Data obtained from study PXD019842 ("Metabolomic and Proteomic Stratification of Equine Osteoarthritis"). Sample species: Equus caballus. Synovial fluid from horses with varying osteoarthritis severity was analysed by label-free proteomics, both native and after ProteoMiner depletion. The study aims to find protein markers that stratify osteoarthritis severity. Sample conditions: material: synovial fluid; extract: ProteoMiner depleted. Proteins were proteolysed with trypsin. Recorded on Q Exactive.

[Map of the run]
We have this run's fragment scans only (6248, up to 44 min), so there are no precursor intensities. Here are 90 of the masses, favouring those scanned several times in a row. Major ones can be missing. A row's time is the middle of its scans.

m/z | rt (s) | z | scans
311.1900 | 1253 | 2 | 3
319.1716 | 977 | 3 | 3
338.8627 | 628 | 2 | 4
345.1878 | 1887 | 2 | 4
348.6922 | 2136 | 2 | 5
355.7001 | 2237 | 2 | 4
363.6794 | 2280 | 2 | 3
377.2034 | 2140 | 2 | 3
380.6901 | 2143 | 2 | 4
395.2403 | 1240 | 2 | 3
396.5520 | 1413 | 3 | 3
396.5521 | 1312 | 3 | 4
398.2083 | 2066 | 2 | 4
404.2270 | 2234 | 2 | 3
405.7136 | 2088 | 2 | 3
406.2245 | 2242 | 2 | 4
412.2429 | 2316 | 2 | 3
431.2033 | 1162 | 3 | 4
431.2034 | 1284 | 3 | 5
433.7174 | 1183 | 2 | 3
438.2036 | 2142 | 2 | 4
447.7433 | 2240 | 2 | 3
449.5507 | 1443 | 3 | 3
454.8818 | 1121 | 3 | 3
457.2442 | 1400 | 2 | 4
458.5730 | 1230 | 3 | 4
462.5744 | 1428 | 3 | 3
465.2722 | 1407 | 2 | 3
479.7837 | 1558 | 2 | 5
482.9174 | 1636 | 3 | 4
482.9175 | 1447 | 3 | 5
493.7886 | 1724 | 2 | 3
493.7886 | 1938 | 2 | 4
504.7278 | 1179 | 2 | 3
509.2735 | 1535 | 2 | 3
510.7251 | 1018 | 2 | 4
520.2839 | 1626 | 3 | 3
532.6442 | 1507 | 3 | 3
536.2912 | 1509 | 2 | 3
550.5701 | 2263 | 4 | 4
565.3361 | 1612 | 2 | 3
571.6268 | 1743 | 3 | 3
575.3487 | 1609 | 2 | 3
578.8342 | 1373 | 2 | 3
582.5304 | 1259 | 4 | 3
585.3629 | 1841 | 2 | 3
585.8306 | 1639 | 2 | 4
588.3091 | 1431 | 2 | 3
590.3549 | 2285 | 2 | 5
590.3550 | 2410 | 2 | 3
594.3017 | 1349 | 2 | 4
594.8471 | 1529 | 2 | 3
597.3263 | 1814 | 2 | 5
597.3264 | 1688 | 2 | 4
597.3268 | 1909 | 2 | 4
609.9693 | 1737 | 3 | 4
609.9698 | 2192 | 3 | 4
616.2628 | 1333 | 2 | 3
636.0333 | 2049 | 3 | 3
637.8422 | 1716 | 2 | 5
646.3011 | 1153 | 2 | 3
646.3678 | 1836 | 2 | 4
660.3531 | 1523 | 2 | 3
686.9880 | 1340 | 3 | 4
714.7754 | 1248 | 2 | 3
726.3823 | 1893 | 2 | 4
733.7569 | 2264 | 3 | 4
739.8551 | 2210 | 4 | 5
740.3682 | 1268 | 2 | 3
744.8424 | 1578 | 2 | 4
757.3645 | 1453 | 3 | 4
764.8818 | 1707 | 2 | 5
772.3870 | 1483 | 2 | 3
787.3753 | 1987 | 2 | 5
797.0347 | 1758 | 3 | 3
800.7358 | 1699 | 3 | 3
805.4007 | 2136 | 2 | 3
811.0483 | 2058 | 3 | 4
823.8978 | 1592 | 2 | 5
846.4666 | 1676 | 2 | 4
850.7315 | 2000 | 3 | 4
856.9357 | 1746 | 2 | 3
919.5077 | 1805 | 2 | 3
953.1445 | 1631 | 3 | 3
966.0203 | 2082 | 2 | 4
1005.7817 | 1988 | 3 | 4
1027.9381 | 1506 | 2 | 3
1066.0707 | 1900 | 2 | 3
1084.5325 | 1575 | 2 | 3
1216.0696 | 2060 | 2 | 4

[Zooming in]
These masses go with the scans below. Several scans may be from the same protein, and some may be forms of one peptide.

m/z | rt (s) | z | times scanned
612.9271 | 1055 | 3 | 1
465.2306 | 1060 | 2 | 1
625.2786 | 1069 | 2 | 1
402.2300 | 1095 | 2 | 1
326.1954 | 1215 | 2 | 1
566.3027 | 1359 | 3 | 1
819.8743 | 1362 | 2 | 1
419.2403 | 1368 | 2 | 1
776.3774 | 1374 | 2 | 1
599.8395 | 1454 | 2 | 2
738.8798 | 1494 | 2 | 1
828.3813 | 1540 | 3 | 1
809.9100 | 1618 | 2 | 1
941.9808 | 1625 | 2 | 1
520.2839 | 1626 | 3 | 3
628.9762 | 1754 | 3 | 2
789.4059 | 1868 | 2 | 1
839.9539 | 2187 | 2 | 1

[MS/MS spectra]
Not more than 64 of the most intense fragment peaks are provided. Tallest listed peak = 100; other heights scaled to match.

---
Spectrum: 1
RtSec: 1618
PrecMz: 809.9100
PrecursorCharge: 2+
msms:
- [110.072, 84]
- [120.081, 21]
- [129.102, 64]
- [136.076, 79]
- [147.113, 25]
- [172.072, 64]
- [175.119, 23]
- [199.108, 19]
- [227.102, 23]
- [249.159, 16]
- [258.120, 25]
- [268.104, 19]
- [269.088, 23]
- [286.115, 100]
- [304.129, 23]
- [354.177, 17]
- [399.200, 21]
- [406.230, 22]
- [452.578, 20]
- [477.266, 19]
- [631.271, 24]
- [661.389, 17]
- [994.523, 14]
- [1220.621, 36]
Fragment ions:
mz,ion
120.081,Imm-F
129.102,y1-18
147.113,y1
172.072,b2
199.108,int PE-28
227.102,int PE
258.120,a3
268.104,b3-18
269.088,b3-17
286.115,b3
399.200,b4
406.230,y4
477.266,y5
631.271,int PEFGEA
661.389,y7
994.523,y10
1220.621,y12
Match: NGNLPEFGEAIATASK - high
From: Talin 1 (TLN1, A0A9L0T6A2)

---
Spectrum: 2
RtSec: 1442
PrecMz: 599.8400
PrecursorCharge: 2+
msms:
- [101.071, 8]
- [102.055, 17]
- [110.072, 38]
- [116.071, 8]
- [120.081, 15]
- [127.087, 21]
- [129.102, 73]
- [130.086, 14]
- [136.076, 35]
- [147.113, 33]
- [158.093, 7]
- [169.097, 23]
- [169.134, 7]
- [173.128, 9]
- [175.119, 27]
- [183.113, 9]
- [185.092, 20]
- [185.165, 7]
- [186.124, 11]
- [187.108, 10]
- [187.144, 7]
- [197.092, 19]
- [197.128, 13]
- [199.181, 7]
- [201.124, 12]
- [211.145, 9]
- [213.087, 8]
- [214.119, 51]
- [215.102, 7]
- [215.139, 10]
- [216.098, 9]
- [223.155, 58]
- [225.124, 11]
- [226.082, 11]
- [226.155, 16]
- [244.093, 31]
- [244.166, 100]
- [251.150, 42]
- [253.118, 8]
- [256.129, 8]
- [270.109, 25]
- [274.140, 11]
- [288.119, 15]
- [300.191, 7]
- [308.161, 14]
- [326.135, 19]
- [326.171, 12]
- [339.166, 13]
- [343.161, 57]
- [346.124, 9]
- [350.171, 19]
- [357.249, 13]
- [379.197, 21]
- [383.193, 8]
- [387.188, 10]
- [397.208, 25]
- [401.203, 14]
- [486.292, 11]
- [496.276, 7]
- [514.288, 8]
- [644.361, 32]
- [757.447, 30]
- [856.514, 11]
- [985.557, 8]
Fragment ions:
mz,ion
102.055,Imm-E
129.102,y1-18
130.086,y1-17
147.113,y1
186.124,a2
197.092,b2-17
214.119,b2
226.155,y2-18
244.166,y2
270.109,int GTE-18
288.119,int GTE
326.135,b3-17
343.161,b3
357.249,y3
401.203,int LGTE
486.292,y4
644.361,y6
757.447,y7
856.514,y8
985.557,y9
Match: VNEVLGTELPK - high
From: Complement C1s subcomponent (C1S, A0A9L0SXE9)

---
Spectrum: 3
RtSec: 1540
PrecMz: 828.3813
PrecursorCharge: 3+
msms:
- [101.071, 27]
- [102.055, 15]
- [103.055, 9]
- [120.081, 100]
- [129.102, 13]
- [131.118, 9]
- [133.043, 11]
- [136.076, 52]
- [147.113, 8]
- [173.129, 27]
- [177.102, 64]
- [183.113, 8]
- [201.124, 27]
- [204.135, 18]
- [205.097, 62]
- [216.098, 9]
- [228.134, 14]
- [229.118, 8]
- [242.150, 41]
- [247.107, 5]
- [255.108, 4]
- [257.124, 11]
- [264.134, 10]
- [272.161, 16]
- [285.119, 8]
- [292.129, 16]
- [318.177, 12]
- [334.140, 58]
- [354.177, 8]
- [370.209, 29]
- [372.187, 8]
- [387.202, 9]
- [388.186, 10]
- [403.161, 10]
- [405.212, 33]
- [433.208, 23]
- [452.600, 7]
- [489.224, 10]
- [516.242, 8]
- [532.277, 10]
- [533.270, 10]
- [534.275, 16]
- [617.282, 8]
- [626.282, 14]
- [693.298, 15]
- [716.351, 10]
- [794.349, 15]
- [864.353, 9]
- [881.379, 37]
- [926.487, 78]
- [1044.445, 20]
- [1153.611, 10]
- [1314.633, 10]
Fragment ions:
mz,ion
101.071,Imm-Q
102.055,Imm-E
120.081,Imm-F
129.102,y1-18
133.043,Imm-C(cam)
136.076,Imm-Y
147.113,y1
177.102,a2
201.124,int EV-28
204.135,y2
205.097,b2
216.098,int TN
228.134,int VQ
229.118,int EV
318.177,y3
334.140,b3
372.187,int VQGS
387.202,y4-18
388.186,y4-17
405.212,y4
433.208,b4
516.242,y5-17
532.277,b5
533.270,y5
693.298,y6
794.349,y7
864.353,y8-17
881.379,y8
1044.445,y9
Match: GFEVVQGSVSSTNFYSTC(cam)QSNGK - high
From: Complement C1s subcomponent (C1S, A0A9L0SXE9)

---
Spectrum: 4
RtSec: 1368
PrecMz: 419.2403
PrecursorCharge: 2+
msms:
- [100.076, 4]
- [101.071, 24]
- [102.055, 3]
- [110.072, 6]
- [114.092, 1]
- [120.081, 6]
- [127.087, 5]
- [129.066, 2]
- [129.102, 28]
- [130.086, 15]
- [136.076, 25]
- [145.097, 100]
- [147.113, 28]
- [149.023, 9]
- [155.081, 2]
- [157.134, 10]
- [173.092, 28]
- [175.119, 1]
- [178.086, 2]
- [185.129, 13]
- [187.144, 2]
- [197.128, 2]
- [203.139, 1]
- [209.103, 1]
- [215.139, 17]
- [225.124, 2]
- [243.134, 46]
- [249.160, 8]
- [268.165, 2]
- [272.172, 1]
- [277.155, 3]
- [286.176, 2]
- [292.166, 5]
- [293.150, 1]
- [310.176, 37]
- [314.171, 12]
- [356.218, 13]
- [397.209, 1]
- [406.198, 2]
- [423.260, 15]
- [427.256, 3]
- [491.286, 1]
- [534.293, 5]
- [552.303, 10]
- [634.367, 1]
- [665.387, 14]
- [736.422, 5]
Fragment ions:
mz,ion
102.055,Imm-E
129.102,y1-18
130.086,y1-17
136.076,Imm-Y
145.097,a2
147.113,y1
155.081,b2-18
157.134,int AL-28
173.092,b2
185.129,int AL
215.139,int LE-28
225.124,int LE-18
243.134,int LE
249.160,int LY-28
268.165,b3-18
277.155,int LY
286.176,b3
292.166,y2-18
293.150,y2-17
310.176,y2
314.171,int ALE
356.218,int LEL
397.209,b4-18
406.198,int ELY
423.260,y3
427.256,int ALEL
534.293,y4-18
552.303,y4
665.387,y5
736.422,y6
Match: TALELYK - high
From: Complement component 4 binding protein alpha (C4BPA, A0A3Q2HVB6)

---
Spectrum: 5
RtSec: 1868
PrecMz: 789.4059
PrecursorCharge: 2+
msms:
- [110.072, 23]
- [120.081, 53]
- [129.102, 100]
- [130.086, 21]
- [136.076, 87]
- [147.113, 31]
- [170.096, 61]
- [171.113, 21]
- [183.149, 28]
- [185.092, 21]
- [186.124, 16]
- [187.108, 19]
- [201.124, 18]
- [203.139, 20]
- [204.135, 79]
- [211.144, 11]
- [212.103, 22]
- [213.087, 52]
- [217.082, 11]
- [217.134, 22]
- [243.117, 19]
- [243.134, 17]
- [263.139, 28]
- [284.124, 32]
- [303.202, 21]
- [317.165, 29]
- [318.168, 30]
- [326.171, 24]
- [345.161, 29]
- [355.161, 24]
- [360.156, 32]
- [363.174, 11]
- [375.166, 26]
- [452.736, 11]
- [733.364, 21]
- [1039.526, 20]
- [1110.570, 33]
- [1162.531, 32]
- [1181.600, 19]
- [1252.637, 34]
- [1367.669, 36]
Fragment ions:
mz,ion
129.102,y1-18
130.086,y1-17
147.113,y1
183.149,a2
186.124,y2-18
187.108,y2-17
204.135,y2
211.144,b2
284.124,int PDA
303.202,y3
326.171,b3
355.161,int PDAA
1039.526,y9
1110.570,y10
1162.531,b11
1181.600,y11
1252.637,y12
1367.669,y13
Match: LPDAAATELEELVGK and a sodium ion in place of a proton (+21.982 Da), position not fixed by the fragments - fairly high
From: Vitamin D-binding protein (GC, F6T0P6)

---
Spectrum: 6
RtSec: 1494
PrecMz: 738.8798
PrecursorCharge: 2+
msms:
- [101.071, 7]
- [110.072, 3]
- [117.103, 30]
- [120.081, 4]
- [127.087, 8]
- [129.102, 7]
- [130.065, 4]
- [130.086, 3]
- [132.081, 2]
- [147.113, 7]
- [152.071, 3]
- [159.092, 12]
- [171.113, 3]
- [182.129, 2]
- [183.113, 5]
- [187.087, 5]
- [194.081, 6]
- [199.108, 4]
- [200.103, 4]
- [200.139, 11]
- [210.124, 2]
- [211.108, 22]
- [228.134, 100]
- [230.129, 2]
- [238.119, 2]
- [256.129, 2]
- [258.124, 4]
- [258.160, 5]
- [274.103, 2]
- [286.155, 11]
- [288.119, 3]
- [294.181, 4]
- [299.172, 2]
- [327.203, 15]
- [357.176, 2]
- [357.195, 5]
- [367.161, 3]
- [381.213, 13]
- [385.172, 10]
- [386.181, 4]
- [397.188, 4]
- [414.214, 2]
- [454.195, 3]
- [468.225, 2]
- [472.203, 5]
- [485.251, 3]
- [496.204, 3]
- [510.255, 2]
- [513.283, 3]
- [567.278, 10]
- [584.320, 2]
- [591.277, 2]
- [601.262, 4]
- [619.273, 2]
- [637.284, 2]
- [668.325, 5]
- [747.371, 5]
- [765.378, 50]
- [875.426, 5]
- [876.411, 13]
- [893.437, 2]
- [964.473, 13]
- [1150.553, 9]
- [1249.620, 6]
Fragment ions:
mz,ion
101.071,Imm-Q
120.081,Imm-F
129.102,y1-18
130.086,y1-17
147.113,y1
159.092,Imm-W
171.113,int PT-28
199.108,int PT
200.103,int AQ
200.139,a2
210.124,b2-18
211.108,b2-17
228.134,b2
230.129,int WA-28
238.119,int PTG-18
256.129,int PTG
258.124,int WA
258.160,int VW-28
274.103,int GES
286.155,int VW
288.119,int TGE
294.181,y2
327.203,b3
357.195,int VWA
381.213,y3
385.172,int PTGE
386.181,int WAQ
414.214,int QVW
472.203,int PTGES
485.251,int QVWA
510.255,y4
513.283,b4
567.278,y5
584.320,b5
619.273,int PTGESF
668.325,y6
747.371,y7-18
765.378,y7
875.426,y8-18
876.411,y8-17
893.437,y8
964.473,y9
1150.553,y10
1249.620,y11
Match: VQVWAQPTGESFK - high
From: Alpha-2-HS-glycoprotein (AHSG, A0A5F5Q0V8)

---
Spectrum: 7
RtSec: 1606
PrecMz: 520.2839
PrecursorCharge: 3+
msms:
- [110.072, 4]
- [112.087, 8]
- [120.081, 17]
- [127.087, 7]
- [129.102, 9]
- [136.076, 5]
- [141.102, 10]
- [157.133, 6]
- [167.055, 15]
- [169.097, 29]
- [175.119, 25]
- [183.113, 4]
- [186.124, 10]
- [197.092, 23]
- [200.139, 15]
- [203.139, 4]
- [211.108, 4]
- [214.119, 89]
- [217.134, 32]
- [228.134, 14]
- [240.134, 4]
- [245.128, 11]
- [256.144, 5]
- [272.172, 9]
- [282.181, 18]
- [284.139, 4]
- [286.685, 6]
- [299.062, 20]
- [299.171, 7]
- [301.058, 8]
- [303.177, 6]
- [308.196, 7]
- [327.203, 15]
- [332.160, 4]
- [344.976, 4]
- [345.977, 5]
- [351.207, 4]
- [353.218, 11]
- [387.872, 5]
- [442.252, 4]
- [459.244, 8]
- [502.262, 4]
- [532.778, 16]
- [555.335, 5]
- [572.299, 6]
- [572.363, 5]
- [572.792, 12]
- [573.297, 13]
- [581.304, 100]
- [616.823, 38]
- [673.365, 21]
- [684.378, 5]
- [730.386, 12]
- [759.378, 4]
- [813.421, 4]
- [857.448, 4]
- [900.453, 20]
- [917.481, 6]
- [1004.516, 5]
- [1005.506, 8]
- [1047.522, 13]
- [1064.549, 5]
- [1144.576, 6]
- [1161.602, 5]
Fragment ions:
mz,ion
112.087,Imm-R-17
120.081,Imm-F
141.102,int AP-28
169.097,int AP
175.119,y1
186.124,a2
197.092,b2-17
200.139,int NL-28
214.119,b2
217.134,int PF-28
228.134,int NL
245.128,int PF
282.181,int LAP
286.685,y4^2
299.171,int NLA
303.177,y2
327.203,b3
332.160,int PFS
351.207,y5^2
442.252,y3-17
459.244,y7^2
532.778,y8^2
555.335,y4-17
572.299,y9-18^2
572.363,y4
572.792,y9-17^2
573.297,y9-17^2 iso1
581.304,y9^2
616.823,y10^2
673.365,y11^2
684.378,y5-17
730.386,y12^2
813.421,y6-17
900.453,y7-17
917.481,y7
1047.522,y8-17
1064.549,y8
1144.576,y9-17
1161.602,y9
Match: VNLAPFSEELRQR - high
From: Apolipoprotein A-I (APOA1, A0A9L0RR06)

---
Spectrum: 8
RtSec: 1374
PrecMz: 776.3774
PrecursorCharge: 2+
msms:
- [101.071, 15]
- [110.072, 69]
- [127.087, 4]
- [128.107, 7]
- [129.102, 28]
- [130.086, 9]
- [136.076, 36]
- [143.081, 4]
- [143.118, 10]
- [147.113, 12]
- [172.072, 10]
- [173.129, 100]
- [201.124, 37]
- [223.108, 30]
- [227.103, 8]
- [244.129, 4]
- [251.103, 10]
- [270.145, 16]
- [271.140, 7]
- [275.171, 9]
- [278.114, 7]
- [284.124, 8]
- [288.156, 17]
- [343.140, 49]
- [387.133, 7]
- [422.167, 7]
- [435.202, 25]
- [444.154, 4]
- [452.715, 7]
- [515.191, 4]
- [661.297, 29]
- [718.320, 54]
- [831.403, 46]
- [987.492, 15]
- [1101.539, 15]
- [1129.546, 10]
Fragment ions:
mz,ion
129.102,y1-18
130.086,y1-17
136.076,Imm-Y
147.113,y1
172.072,int NG
173.129,a2
201.124,b2
223.108,int SY-28
227.103,int PE
251.103,int SY
270.145,b3-18
271.140,int NGV
275.171,y3
278.114,int YN
284.124,int GPE
288.156,b3
387.133,int PEC(cam)
422.167,int SYNG
435.202,y4
444.154,int GPEC(cam)
515.191,int PEC(cam)GA
661.297,y6
718.320,y7
831.403,y8
987.492,y10
1101.539,y11
Match: TVSYNGVLGPEC(cam)GAK - high
From: Protein-glutamine gamma-glutamyltransferase 2 (TGM2, A0A9L0SHK9)

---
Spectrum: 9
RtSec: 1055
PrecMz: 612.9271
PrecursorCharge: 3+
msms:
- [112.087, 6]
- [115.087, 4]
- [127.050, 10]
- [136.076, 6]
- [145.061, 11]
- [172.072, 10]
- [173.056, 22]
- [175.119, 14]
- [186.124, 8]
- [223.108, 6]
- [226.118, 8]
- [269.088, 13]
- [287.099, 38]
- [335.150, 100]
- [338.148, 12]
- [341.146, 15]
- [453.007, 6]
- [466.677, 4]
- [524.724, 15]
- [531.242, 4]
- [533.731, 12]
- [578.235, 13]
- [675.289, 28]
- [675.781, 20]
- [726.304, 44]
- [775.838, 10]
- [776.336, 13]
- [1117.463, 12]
Fragment ions:
mz,ion
112.087,Imm-R-17
145.061,a2
172.072,int GN
173.056,b2
175.119,y1
226.118,int PGA
269.088,b3-18
287.099,b3
335.150,y2
338.148,y6^2
341.146,int PGAD
531.242,y9^2
578.235,y5
675.289,y6
675.781,y11^2
726.304,y12^2
775.838,y13^2
776.336,y7
Match: DGNVTC(cam)ERETPGADC(cam)R - high
From: Fascin (FSCN1, A0A3Q2HA81)

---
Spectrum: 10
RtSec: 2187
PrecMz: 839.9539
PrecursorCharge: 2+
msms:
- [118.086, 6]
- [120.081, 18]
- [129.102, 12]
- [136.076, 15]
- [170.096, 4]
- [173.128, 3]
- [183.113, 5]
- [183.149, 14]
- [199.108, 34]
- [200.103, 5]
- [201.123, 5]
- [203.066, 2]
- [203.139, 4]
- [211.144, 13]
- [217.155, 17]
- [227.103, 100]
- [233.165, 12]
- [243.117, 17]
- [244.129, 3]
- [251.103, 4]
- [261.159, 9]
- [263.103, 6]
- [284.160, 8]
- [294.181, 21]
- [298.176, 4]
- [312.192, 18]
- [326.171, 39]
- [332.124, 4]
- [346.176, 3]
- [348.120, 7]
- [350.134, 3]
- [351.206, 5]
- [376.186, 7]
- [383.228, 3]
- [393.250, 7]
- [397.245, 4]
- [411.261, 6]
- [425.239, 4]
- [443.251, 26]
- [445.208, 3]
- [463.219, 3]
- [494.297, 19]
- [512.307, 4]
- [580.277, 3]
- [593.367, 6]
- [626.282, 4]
Fragment ions:
mz,ion
118.086,y1
120.081,Imm-F
136.076,Imm-Y
217.155,y2
233.165,a2
261.159,b2
294.181,int PIT-18
298.176,int TVP
312.192,int PIT
326.171,int VPE
332.124,int FDS-18
350.134,int FDS
376.186,b3
397.245,int VTVP
411.261,int PITV
425.239,y4-18
443.251,y4
445.208,b4-18
463.219,b4
512.307,int PITVT
626.282,b5
Match: LFDSYPITVTVPEVV - high
From: Clusterin (CLU, Q29482)

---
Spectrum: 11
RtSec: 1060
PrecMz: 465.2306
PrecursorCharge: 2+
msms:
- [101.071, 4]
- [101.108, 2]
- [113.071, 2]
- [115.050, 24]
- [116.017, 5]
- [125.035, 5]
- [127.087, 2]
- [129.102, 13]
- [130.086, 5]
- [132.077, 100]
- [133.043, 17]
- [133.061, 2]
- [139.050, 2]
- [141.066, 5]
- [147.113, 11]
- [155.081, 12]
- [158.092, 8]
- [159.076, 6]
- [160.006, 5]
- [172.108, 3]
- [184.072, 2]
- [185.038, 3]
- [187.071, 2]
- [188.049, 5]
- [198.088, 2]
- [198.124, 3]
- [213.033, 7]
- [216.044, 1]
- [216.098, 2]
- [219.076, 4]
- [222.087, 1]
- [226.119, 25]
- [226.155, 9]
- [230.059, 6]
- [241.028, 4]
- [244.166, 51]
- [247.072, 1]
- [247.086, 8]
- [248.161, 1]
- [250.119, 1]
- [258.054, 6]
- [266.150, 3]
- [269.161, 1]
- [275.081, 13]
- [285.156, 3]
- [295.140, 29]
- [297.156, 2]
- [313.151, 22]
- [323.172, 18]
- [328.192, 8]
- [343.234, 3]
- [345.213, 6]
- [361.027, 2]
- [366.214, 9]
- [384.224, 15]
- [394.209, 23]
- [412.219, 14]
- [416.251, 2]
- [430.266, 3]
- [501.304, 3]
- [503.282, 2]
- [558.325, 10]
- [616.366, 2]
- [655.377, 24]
Fragment ions:
mz,ion
101.108,Imm-K
129.102,y1-18
130.086,y1-17
133.043,Imm-C(cam)
147.113,y1
198.088,int GAS-18
216.098,int GAS
226.119,int PGA
226.155,y2-18
244.166,y2
247.086,a2
258.054,b2-17
275.081,b2
313.151,int PGAS
328.192,y7^2
343.234,y3
412.219,int PGASV
430.266,y4
501.304,y5
558.325,y6
655.377,y7
Match: NC(cam)PGASVPK - high
From: Collagen type I alpha 1 chain (COL1A1, A0A9L0RB71)

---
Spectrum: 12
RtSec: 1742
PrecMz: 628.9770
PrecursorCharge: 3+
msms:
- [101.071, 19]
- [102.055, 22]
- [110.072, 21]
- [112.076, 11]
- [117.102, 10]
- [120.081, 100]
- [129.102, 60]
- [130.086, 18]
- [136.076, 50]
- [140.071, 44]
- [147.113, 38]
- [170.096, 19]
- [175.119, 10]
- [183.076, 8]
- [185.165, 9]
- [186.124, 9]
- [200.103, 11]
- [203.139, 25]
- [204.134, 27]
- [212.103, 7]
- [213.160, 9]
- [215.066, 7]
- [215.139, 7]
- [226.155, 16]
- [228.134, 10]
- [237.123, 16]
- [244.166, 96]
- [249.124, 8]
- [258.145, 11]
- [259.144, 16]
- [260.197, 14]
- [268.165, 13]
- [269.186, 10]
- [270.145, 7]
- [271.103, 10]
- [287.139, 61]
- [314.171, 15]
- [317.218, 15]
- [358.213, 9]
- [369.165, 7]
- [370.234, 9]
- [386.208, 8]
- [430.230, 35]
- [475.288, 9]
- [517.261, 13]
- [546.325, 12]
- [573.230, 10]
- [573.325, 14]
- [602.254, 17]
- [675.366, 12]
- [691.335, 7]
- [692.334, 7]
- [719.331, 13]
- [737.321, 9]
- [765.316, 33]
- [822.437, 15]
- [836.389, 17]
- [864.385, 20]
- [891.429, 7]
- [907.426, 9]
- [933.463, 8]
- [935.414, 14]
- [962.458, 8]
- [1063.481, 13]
Fragment ions:
mz,ion
101.071,Imm-Q
102.055,Imm-E
120.081,Imm-F
129.102,y1-18
130.086,y1-17
136.076,Imm-Y
147.113,y1
186.124,y2-18
204.134,y2
317.218,y3
475.288,y5
546.325,y6
602.254,b5
675.366,y7
737.321,a6
765.316,b6
822.437,y8
836.389,a7
864.385,b7
907.426,a8
933.463,y9-17
935.414,b8
1063.481,b9
Match: (cam)-DSGREYVAQFEASALGK - low / DSGRE(cam)YVAQFEASALGK - very low / D(cam)SGREYVAQFEASALGK - very low
From: Apolipoprotein A-I (APOA1, A0A9L0RR06), if the peptide is right

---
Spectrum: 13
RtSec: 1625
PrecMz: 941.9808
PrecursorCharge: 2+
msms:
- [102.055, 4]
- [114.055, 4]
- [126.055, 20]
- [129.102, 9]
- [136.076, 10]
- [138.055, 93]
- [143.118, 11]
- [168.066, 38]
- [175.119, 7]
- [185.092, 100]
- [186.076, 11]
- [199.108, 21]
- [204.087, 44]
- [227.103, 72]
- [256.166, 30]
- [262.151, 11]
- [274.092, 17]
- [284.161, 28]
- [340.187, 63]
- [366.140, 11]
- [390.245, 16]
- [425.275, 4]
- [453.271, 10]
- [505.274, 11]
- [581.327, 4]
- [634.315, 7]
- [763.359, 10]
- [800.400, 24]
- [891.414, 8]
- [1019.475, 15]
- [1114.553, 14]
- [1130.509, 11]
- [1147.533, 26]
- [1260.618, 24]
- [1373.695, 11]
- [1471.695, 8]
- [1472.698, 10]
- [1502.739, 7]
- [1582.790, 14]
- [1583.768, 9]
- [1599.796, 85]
Fragment ions:
mz,ion
102.055,Imm-E
114.055,b1
129.102,y1-18
185.092,b2
199.108,int PE-28
227.103,int PE
256.166,a3
284.161,b3
340.187,int PEL
390.245,y3
453.271,int PELL
505.274,y4
581.327,int PELLQ
634.315,y5
763.359,y6
800.400,y13^2
891.414,y7
1019.475,y8
1130.509,y9-17
1147.533,y9
1260.618,y10
1373.695,y11
1502.739,y12
1599.796,y13
Match: (ac)-AAVPELLQQQEEDRSK - high
From: Sorting nexin (SNX5, A0A9L0TA91)

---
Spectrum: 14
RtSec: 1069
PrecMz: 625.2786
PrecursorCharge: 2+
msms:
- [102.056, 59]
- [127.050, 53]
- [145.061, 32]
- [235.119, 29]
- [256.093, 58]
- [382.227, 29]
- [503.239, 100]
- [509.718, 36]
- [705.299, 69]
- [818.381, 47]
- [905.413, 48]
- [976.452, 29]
Fragment ions:
mz,ion
102.056,Imm-E
127.050,b2-18
145.061,b2
256.093,b3-18
503.239,y4
705.299,y6
818.381,y7
905.413,y8
976.452,y9
Match: GSEASLSDC(cam)PAR - high
From: Soluble scavenger receptor cysteine-rich domain-containing protein SSC5D (SSC5D, A0A9L0TGE4)

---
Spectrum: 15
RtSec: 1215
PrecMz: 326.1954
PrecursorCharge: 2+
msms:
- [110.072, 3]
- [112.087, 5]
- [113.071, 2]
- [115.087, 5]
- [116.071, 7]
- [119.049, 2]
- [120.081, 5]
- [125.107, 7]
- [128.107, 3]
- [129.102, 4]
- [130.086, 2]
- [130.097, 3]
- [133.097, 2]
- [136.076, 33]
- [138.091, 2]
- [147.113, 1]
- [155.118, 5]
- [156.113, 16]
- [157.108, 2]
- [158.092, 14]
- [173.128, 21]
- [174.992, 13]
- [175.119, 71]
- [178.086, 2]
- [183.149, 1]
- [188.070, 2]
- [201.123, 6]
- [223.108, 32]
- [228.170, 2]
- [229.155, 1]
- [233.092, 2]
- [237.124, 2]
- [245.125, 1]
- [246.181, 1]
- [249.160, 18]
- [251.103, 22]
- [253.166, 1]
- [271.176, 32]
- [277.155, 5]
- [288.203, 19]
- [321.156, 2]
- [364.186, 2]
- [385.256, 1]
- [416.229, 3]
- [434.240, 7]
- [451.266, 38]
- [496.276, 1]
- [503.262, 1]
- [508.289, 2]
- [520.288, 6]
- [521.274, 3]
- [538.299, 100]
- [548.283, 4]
Fragment ions: nothing assigned
Match: unidentified

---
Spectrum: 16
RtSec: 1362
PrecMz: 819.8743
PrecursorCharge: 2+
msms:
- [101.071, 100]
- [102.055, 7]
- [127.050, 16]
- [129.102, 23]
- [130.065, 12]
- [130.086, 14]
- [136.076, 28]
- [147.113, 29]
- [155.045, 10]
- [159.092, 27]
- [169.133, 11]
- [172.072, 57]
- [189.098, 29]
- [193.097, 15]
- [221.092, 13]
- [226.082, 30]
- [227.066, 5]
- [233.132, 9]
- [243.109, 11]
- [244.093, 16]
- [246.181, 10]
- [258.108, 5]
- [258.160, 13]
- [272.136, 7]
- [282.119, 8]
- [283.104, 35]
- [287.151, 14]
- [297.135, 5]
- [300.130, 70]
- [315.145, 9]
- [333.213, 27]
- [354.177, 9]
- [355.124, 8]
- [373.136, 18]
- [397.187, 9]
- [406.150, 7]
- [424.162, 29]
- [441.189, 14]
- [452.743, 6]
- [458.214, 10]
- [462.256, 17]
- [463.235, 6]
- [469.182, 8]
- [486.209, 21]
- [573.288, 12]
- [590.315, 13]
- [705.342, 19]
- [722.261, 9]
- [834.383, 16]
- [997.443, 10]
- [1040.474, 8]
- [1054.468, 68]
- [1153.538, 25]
Fragment ions:
mz,ion
101.071,Imm-Q
102.055,Imm-E
129.102,y1-18
130.086,y1-17
136.076,Imm-Y
147.113,y1
155.045,b2-17
159.092,Imm-W
172.072,b2
193.097,int GY-28
221.092,int GY
243.109,int NQ
244.093,int DQ
246.181,y2
258.108,int QE
272.136,a3
282.119,b3-18
283.104,b3-17
287.151,int QW-28
300.130,b3
315.145,int QW
333.213,y3
355.124,int EDQ-18
373.136,int EDQ
458.214,a4
462.256,y4
469.182,b4-17
486.209,b4
573.288,y5-17
590.315,y5
705.342,y6
834.383,y7
997.443,y8
1054.468,y9
1153.538,y10
Match: GNQWVGYEDQESVK - high
From: Chitinase-3-like protein 1 (CHI3L1, A0A3Q2LG11)

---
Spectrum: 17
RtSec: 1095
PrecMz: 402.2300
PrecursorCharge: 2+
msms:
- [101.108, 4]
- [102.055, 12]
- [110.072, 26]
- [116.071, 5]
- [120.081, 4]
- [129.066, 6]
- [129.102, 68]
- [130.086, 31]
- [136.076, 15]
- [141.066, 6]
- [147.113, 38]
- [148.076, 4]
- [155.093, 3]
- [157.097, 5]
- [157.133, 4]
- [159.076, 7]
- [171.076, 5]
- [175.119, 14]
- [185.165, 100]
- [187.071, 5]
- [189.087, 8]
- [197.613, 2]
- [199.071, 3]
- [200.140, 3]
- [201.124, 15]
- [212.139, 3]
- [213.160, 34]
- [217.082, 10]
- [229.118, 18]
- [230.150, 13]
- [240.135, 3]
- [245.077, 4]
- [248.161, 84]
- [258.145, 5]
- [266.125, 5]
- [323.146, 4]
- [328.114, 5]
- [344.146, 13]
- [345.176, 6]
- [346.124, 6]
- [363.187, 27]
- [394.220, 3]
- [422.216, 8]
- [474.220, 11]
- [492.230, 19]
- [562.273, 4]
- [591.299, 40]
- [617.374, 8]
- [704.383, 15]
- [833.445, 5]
Fragment ions:
mz,ion
101.108,Imm-K
102.055,Imm-E
129.102,y1-18
130.086,y1-17
147.113,y1
185.165,a2
189.087,int DT-28
199.071,int DT-18
201.124,int VE-28
213.160,b2
217.082,int DT
229.118,int VE
230.150,y2-18
245.077,int ED
248.161,y2
328.114,int EDT-18
344.146,int VED
345.176,y3-18
346.124,int EDT
363.187,y3
474.220,y4-18
492.230,y4
591.299,y5
704.383,y6
Match: VLVEDTK - high
From: Talin 1 (TLN1, A0A9L0T6A2)

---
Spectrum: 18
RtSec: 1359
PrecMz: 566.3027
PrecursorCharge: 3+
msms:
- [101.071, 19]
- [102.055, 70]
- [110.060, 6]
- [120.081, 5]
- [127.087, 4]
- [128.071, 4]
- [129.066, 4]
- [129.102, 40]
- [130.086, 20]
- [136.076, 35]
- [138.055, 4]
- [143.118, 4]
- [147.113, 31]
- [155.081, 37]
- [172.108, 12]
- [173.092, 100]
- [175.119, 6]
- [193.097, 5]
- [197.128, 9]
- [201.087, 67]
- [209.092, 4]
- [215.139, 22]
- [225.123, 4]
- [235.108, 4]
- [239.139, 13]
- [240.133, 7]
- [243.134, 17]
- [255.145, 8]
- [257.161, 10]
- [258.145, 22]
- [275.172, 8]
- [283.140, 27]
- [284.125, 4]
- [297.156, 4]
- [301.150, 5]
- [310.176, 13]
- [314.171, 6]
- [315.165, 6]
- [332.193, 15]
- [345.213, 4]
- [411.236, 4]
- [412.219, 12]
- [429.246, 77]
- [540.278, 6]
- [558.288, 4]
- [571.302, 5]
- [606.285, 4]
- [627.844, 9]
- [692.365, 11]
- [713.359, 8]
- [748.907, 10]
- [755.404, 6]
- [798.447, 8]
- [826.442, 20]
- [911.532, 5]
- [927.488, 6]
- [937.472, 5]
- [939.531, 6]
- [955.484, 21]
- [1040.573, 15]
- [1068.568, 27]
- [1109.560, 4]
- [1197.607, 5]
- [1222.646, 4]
Fragment ions:
mz,ion
101.071,Imm-Q
102.055,Imm-E
127.087,int PG-28
129.102,y1-18
130.086,y1-17
147.113,y1
155.081,int PG
173.092,a2
201.087,b2
215.139,int EL-28
225.123,int EL-18
243.134,int EL
257.161,y2-18
258.145,y2-17
275.172,y2
283.140,int PGQ
284.125,int EPG
314.171,b3
315.165,y3-17
332.193,y3
411.236,y4-18
412.219,y4-17
429.246,y4
540.278,y5-18
558.288,y5
571.302,y10^2
627.844,y11^2
692.365,y12^2
748.907,y13^2
927.488,a8
937.472,b8-18
955.484,b8
Match: AELEIQRDALEPGQK - high
From: Adenine phosphoribosyltransferase (APRT, F6RHD5)

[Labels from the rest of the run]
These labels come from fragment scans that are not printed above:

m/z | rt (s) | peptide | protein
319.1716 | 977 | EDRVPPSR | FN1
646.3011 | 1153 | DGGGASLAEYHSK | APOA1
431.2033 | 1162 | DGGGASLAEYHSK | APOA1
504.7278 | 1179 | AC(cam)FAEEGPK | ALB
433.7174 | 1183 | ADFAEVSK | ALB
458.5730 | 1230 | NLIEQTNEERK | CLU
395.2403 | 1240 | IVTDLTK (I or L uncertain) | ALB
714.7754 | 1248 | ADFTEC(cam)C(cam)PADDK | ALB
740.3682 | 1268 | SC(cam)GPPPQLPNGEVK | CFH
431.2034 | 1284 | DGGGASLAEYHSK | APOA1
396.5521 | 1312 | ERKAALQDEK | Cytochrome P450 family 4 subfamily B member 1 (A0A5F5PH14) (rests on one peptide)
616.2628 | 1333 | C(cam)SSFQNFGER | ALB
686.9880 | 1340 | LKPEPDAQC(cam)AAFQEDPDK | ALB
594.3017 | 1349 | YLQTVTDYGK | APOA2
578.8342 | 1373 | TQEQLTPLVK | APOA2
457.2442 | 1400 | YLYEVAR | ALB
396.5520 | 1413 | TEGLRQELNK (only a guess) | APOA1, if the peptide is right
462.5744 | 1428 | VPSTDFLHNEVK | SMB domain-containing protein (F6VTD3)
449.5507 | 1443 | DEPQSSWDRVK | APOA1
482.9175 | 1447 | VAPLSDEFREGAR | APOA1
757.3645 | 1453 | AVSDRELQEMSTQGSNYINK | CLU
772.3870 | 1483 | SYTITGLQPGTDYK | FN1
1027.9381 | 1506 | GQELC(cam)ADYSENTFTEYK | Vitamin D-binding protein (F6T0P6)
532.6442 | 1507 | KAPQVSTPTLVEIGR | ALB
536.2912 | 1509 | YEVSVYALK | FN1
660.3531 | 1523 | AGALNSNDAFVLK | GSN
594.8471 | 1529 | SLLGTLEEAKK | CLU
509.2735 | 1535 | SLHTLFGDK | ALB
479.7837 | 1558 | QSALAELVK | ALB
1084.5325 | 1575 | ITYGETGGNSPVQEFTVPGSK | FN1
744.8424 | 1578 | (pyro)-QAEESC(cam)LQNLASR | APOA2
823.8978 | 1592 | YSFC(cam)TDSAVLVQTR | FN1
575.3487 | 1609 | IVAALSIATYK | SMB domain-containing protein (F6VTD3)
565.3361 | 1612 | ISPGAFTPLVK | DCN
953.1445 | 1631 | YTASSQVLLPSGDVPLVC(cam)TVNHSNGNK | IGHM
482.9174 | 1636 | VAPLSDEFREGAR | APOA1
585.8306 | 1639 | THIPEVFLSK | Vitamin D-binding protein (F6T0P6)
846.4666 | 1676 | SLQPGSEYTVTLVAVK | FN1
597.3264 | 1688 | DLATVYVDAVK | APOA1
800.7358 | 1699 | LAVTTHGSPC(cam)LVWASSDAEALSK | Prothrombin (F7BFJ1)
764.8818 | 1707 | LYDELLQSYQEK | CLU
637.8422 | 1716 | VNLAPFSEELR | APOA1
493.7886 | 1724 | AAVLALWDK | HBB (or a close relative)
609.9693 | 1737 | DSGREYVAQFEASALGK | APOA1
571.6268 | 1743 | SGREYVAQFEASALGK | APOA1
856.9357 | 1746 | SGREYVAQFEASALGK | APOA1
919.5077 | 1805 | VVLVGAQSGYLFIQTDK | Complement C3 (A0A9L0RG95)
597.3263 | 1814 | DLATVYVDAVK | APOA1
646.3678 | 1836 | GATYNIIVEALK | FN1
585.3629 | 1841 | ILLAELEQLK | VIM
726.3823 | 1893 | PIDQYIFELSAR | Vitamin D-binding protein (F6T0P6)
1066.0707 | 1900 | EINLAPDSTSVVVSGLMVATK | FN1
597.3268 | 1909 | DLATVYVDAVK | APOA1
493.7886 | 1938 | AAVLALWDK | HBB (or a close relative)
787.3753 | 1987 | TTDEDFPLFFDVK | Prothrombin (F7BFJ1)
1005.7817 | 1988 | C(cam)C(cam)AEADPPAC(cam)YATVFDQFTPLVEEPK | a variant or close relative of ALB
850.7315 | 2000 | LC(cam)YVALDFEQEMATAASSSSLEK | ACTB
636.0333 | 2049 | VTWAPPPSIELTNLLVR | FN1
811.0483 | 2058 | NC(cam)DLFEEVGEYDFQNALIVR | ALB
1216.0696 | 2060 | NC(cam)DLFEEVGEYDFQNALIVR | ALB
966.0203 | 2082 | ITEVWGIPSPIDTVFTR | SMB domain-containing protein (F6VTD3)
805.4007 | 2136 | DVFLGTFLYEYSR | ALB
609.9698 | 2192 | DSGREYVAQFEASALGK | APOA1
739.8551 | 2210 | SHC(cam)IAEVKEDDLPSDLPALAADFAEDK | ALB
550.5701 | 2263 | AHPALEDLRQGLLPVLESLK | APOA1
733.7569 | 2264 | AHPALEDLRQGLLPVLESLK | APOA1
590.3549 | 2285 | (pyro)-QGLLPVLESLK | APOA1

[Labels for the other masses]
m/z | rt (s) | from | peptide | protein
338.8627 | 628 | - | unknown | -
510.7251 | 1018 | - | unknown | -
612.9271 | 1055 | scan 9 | DGNVTC(cam)ERETPGADC(cam)R | FSCN1
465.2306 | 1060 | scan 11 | NC(cam)PGASVPK | COL1A1
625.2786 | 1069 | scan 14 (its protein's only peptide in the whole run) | GSEASLSDC(cam)PAR | SSC5D (rests on one peptide)
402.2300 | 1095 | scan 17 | VLVEDTK | TLN1
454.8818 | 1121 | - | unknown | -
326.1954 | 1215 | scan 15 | unknown | -
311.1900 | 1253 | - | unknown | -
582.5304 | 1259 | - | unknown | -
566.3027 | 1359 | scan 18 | AELEIQRDALEPGQK | APRT
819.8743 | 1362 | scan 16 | GNQWVGYEDQESVK | CHI3L1
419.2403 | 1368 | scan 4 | TALELYK | C4BPA
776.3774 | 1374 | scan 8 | TVSYNGVLGPEC(cam)GAK | TGM2
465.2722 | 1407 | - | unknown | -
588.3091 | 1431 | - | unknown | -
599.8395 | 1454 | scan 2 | VNEVLGTELPK | C1S
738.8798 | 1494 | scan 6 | VQVWAQPTGESFK | AHSG
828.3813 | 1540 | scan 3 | GFEVVQGSVSSTNFYSTC(cam)QSNGK | C1S
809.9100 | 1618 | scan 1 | NGNLPEFGEAIATASK | TLN1
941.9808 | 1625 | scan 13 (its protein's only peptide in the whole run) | (ac)-AAVPELLQQQEEDRSK | SNX5 (rests on one peptide)
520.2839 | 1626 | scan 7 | VNLAPFSEELRQR | APOA1
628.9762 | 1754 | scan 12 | (cam)-DSGREYVAQFEASALGK (uncertain) | APOA1, if the peptide is right
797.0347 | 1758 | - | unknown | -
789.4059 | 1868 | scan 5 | LPDAAATELEELVGK with a sodium ion in place of a proton (+21.982 Da) (unlocalised) | Vitamin D-binding protein (F6T0P6)
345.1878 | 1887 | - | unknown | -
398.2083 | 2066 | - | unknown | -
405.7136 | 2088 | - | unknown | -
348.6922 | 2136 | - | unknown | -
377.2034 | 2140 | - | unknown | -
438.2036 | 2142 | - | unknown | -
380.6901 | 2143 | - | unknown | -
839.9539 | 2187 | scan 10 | LFDSYPITVTVPEVV | CLU
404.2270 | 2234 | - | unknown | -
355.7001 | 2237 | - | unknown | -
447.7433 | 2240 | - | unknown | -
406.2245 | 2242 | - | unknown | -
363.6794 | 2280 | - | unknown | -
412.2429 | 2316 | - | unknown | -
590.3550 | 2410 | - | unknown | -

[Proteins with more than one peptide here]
- Scans 1 and 17: 2 peptides of Talin 1 (TLN1, A0A9L0T6A2). These scans cover residues 1416-1431 and 2025-2031 of its 2644 residues.
- Scans 2 and 3: 2 peptides of Complement C1s subcomponent (C1S, A0A9L0SXE9). These scans cover residues 345-367 and 431-441 of its 710 residues.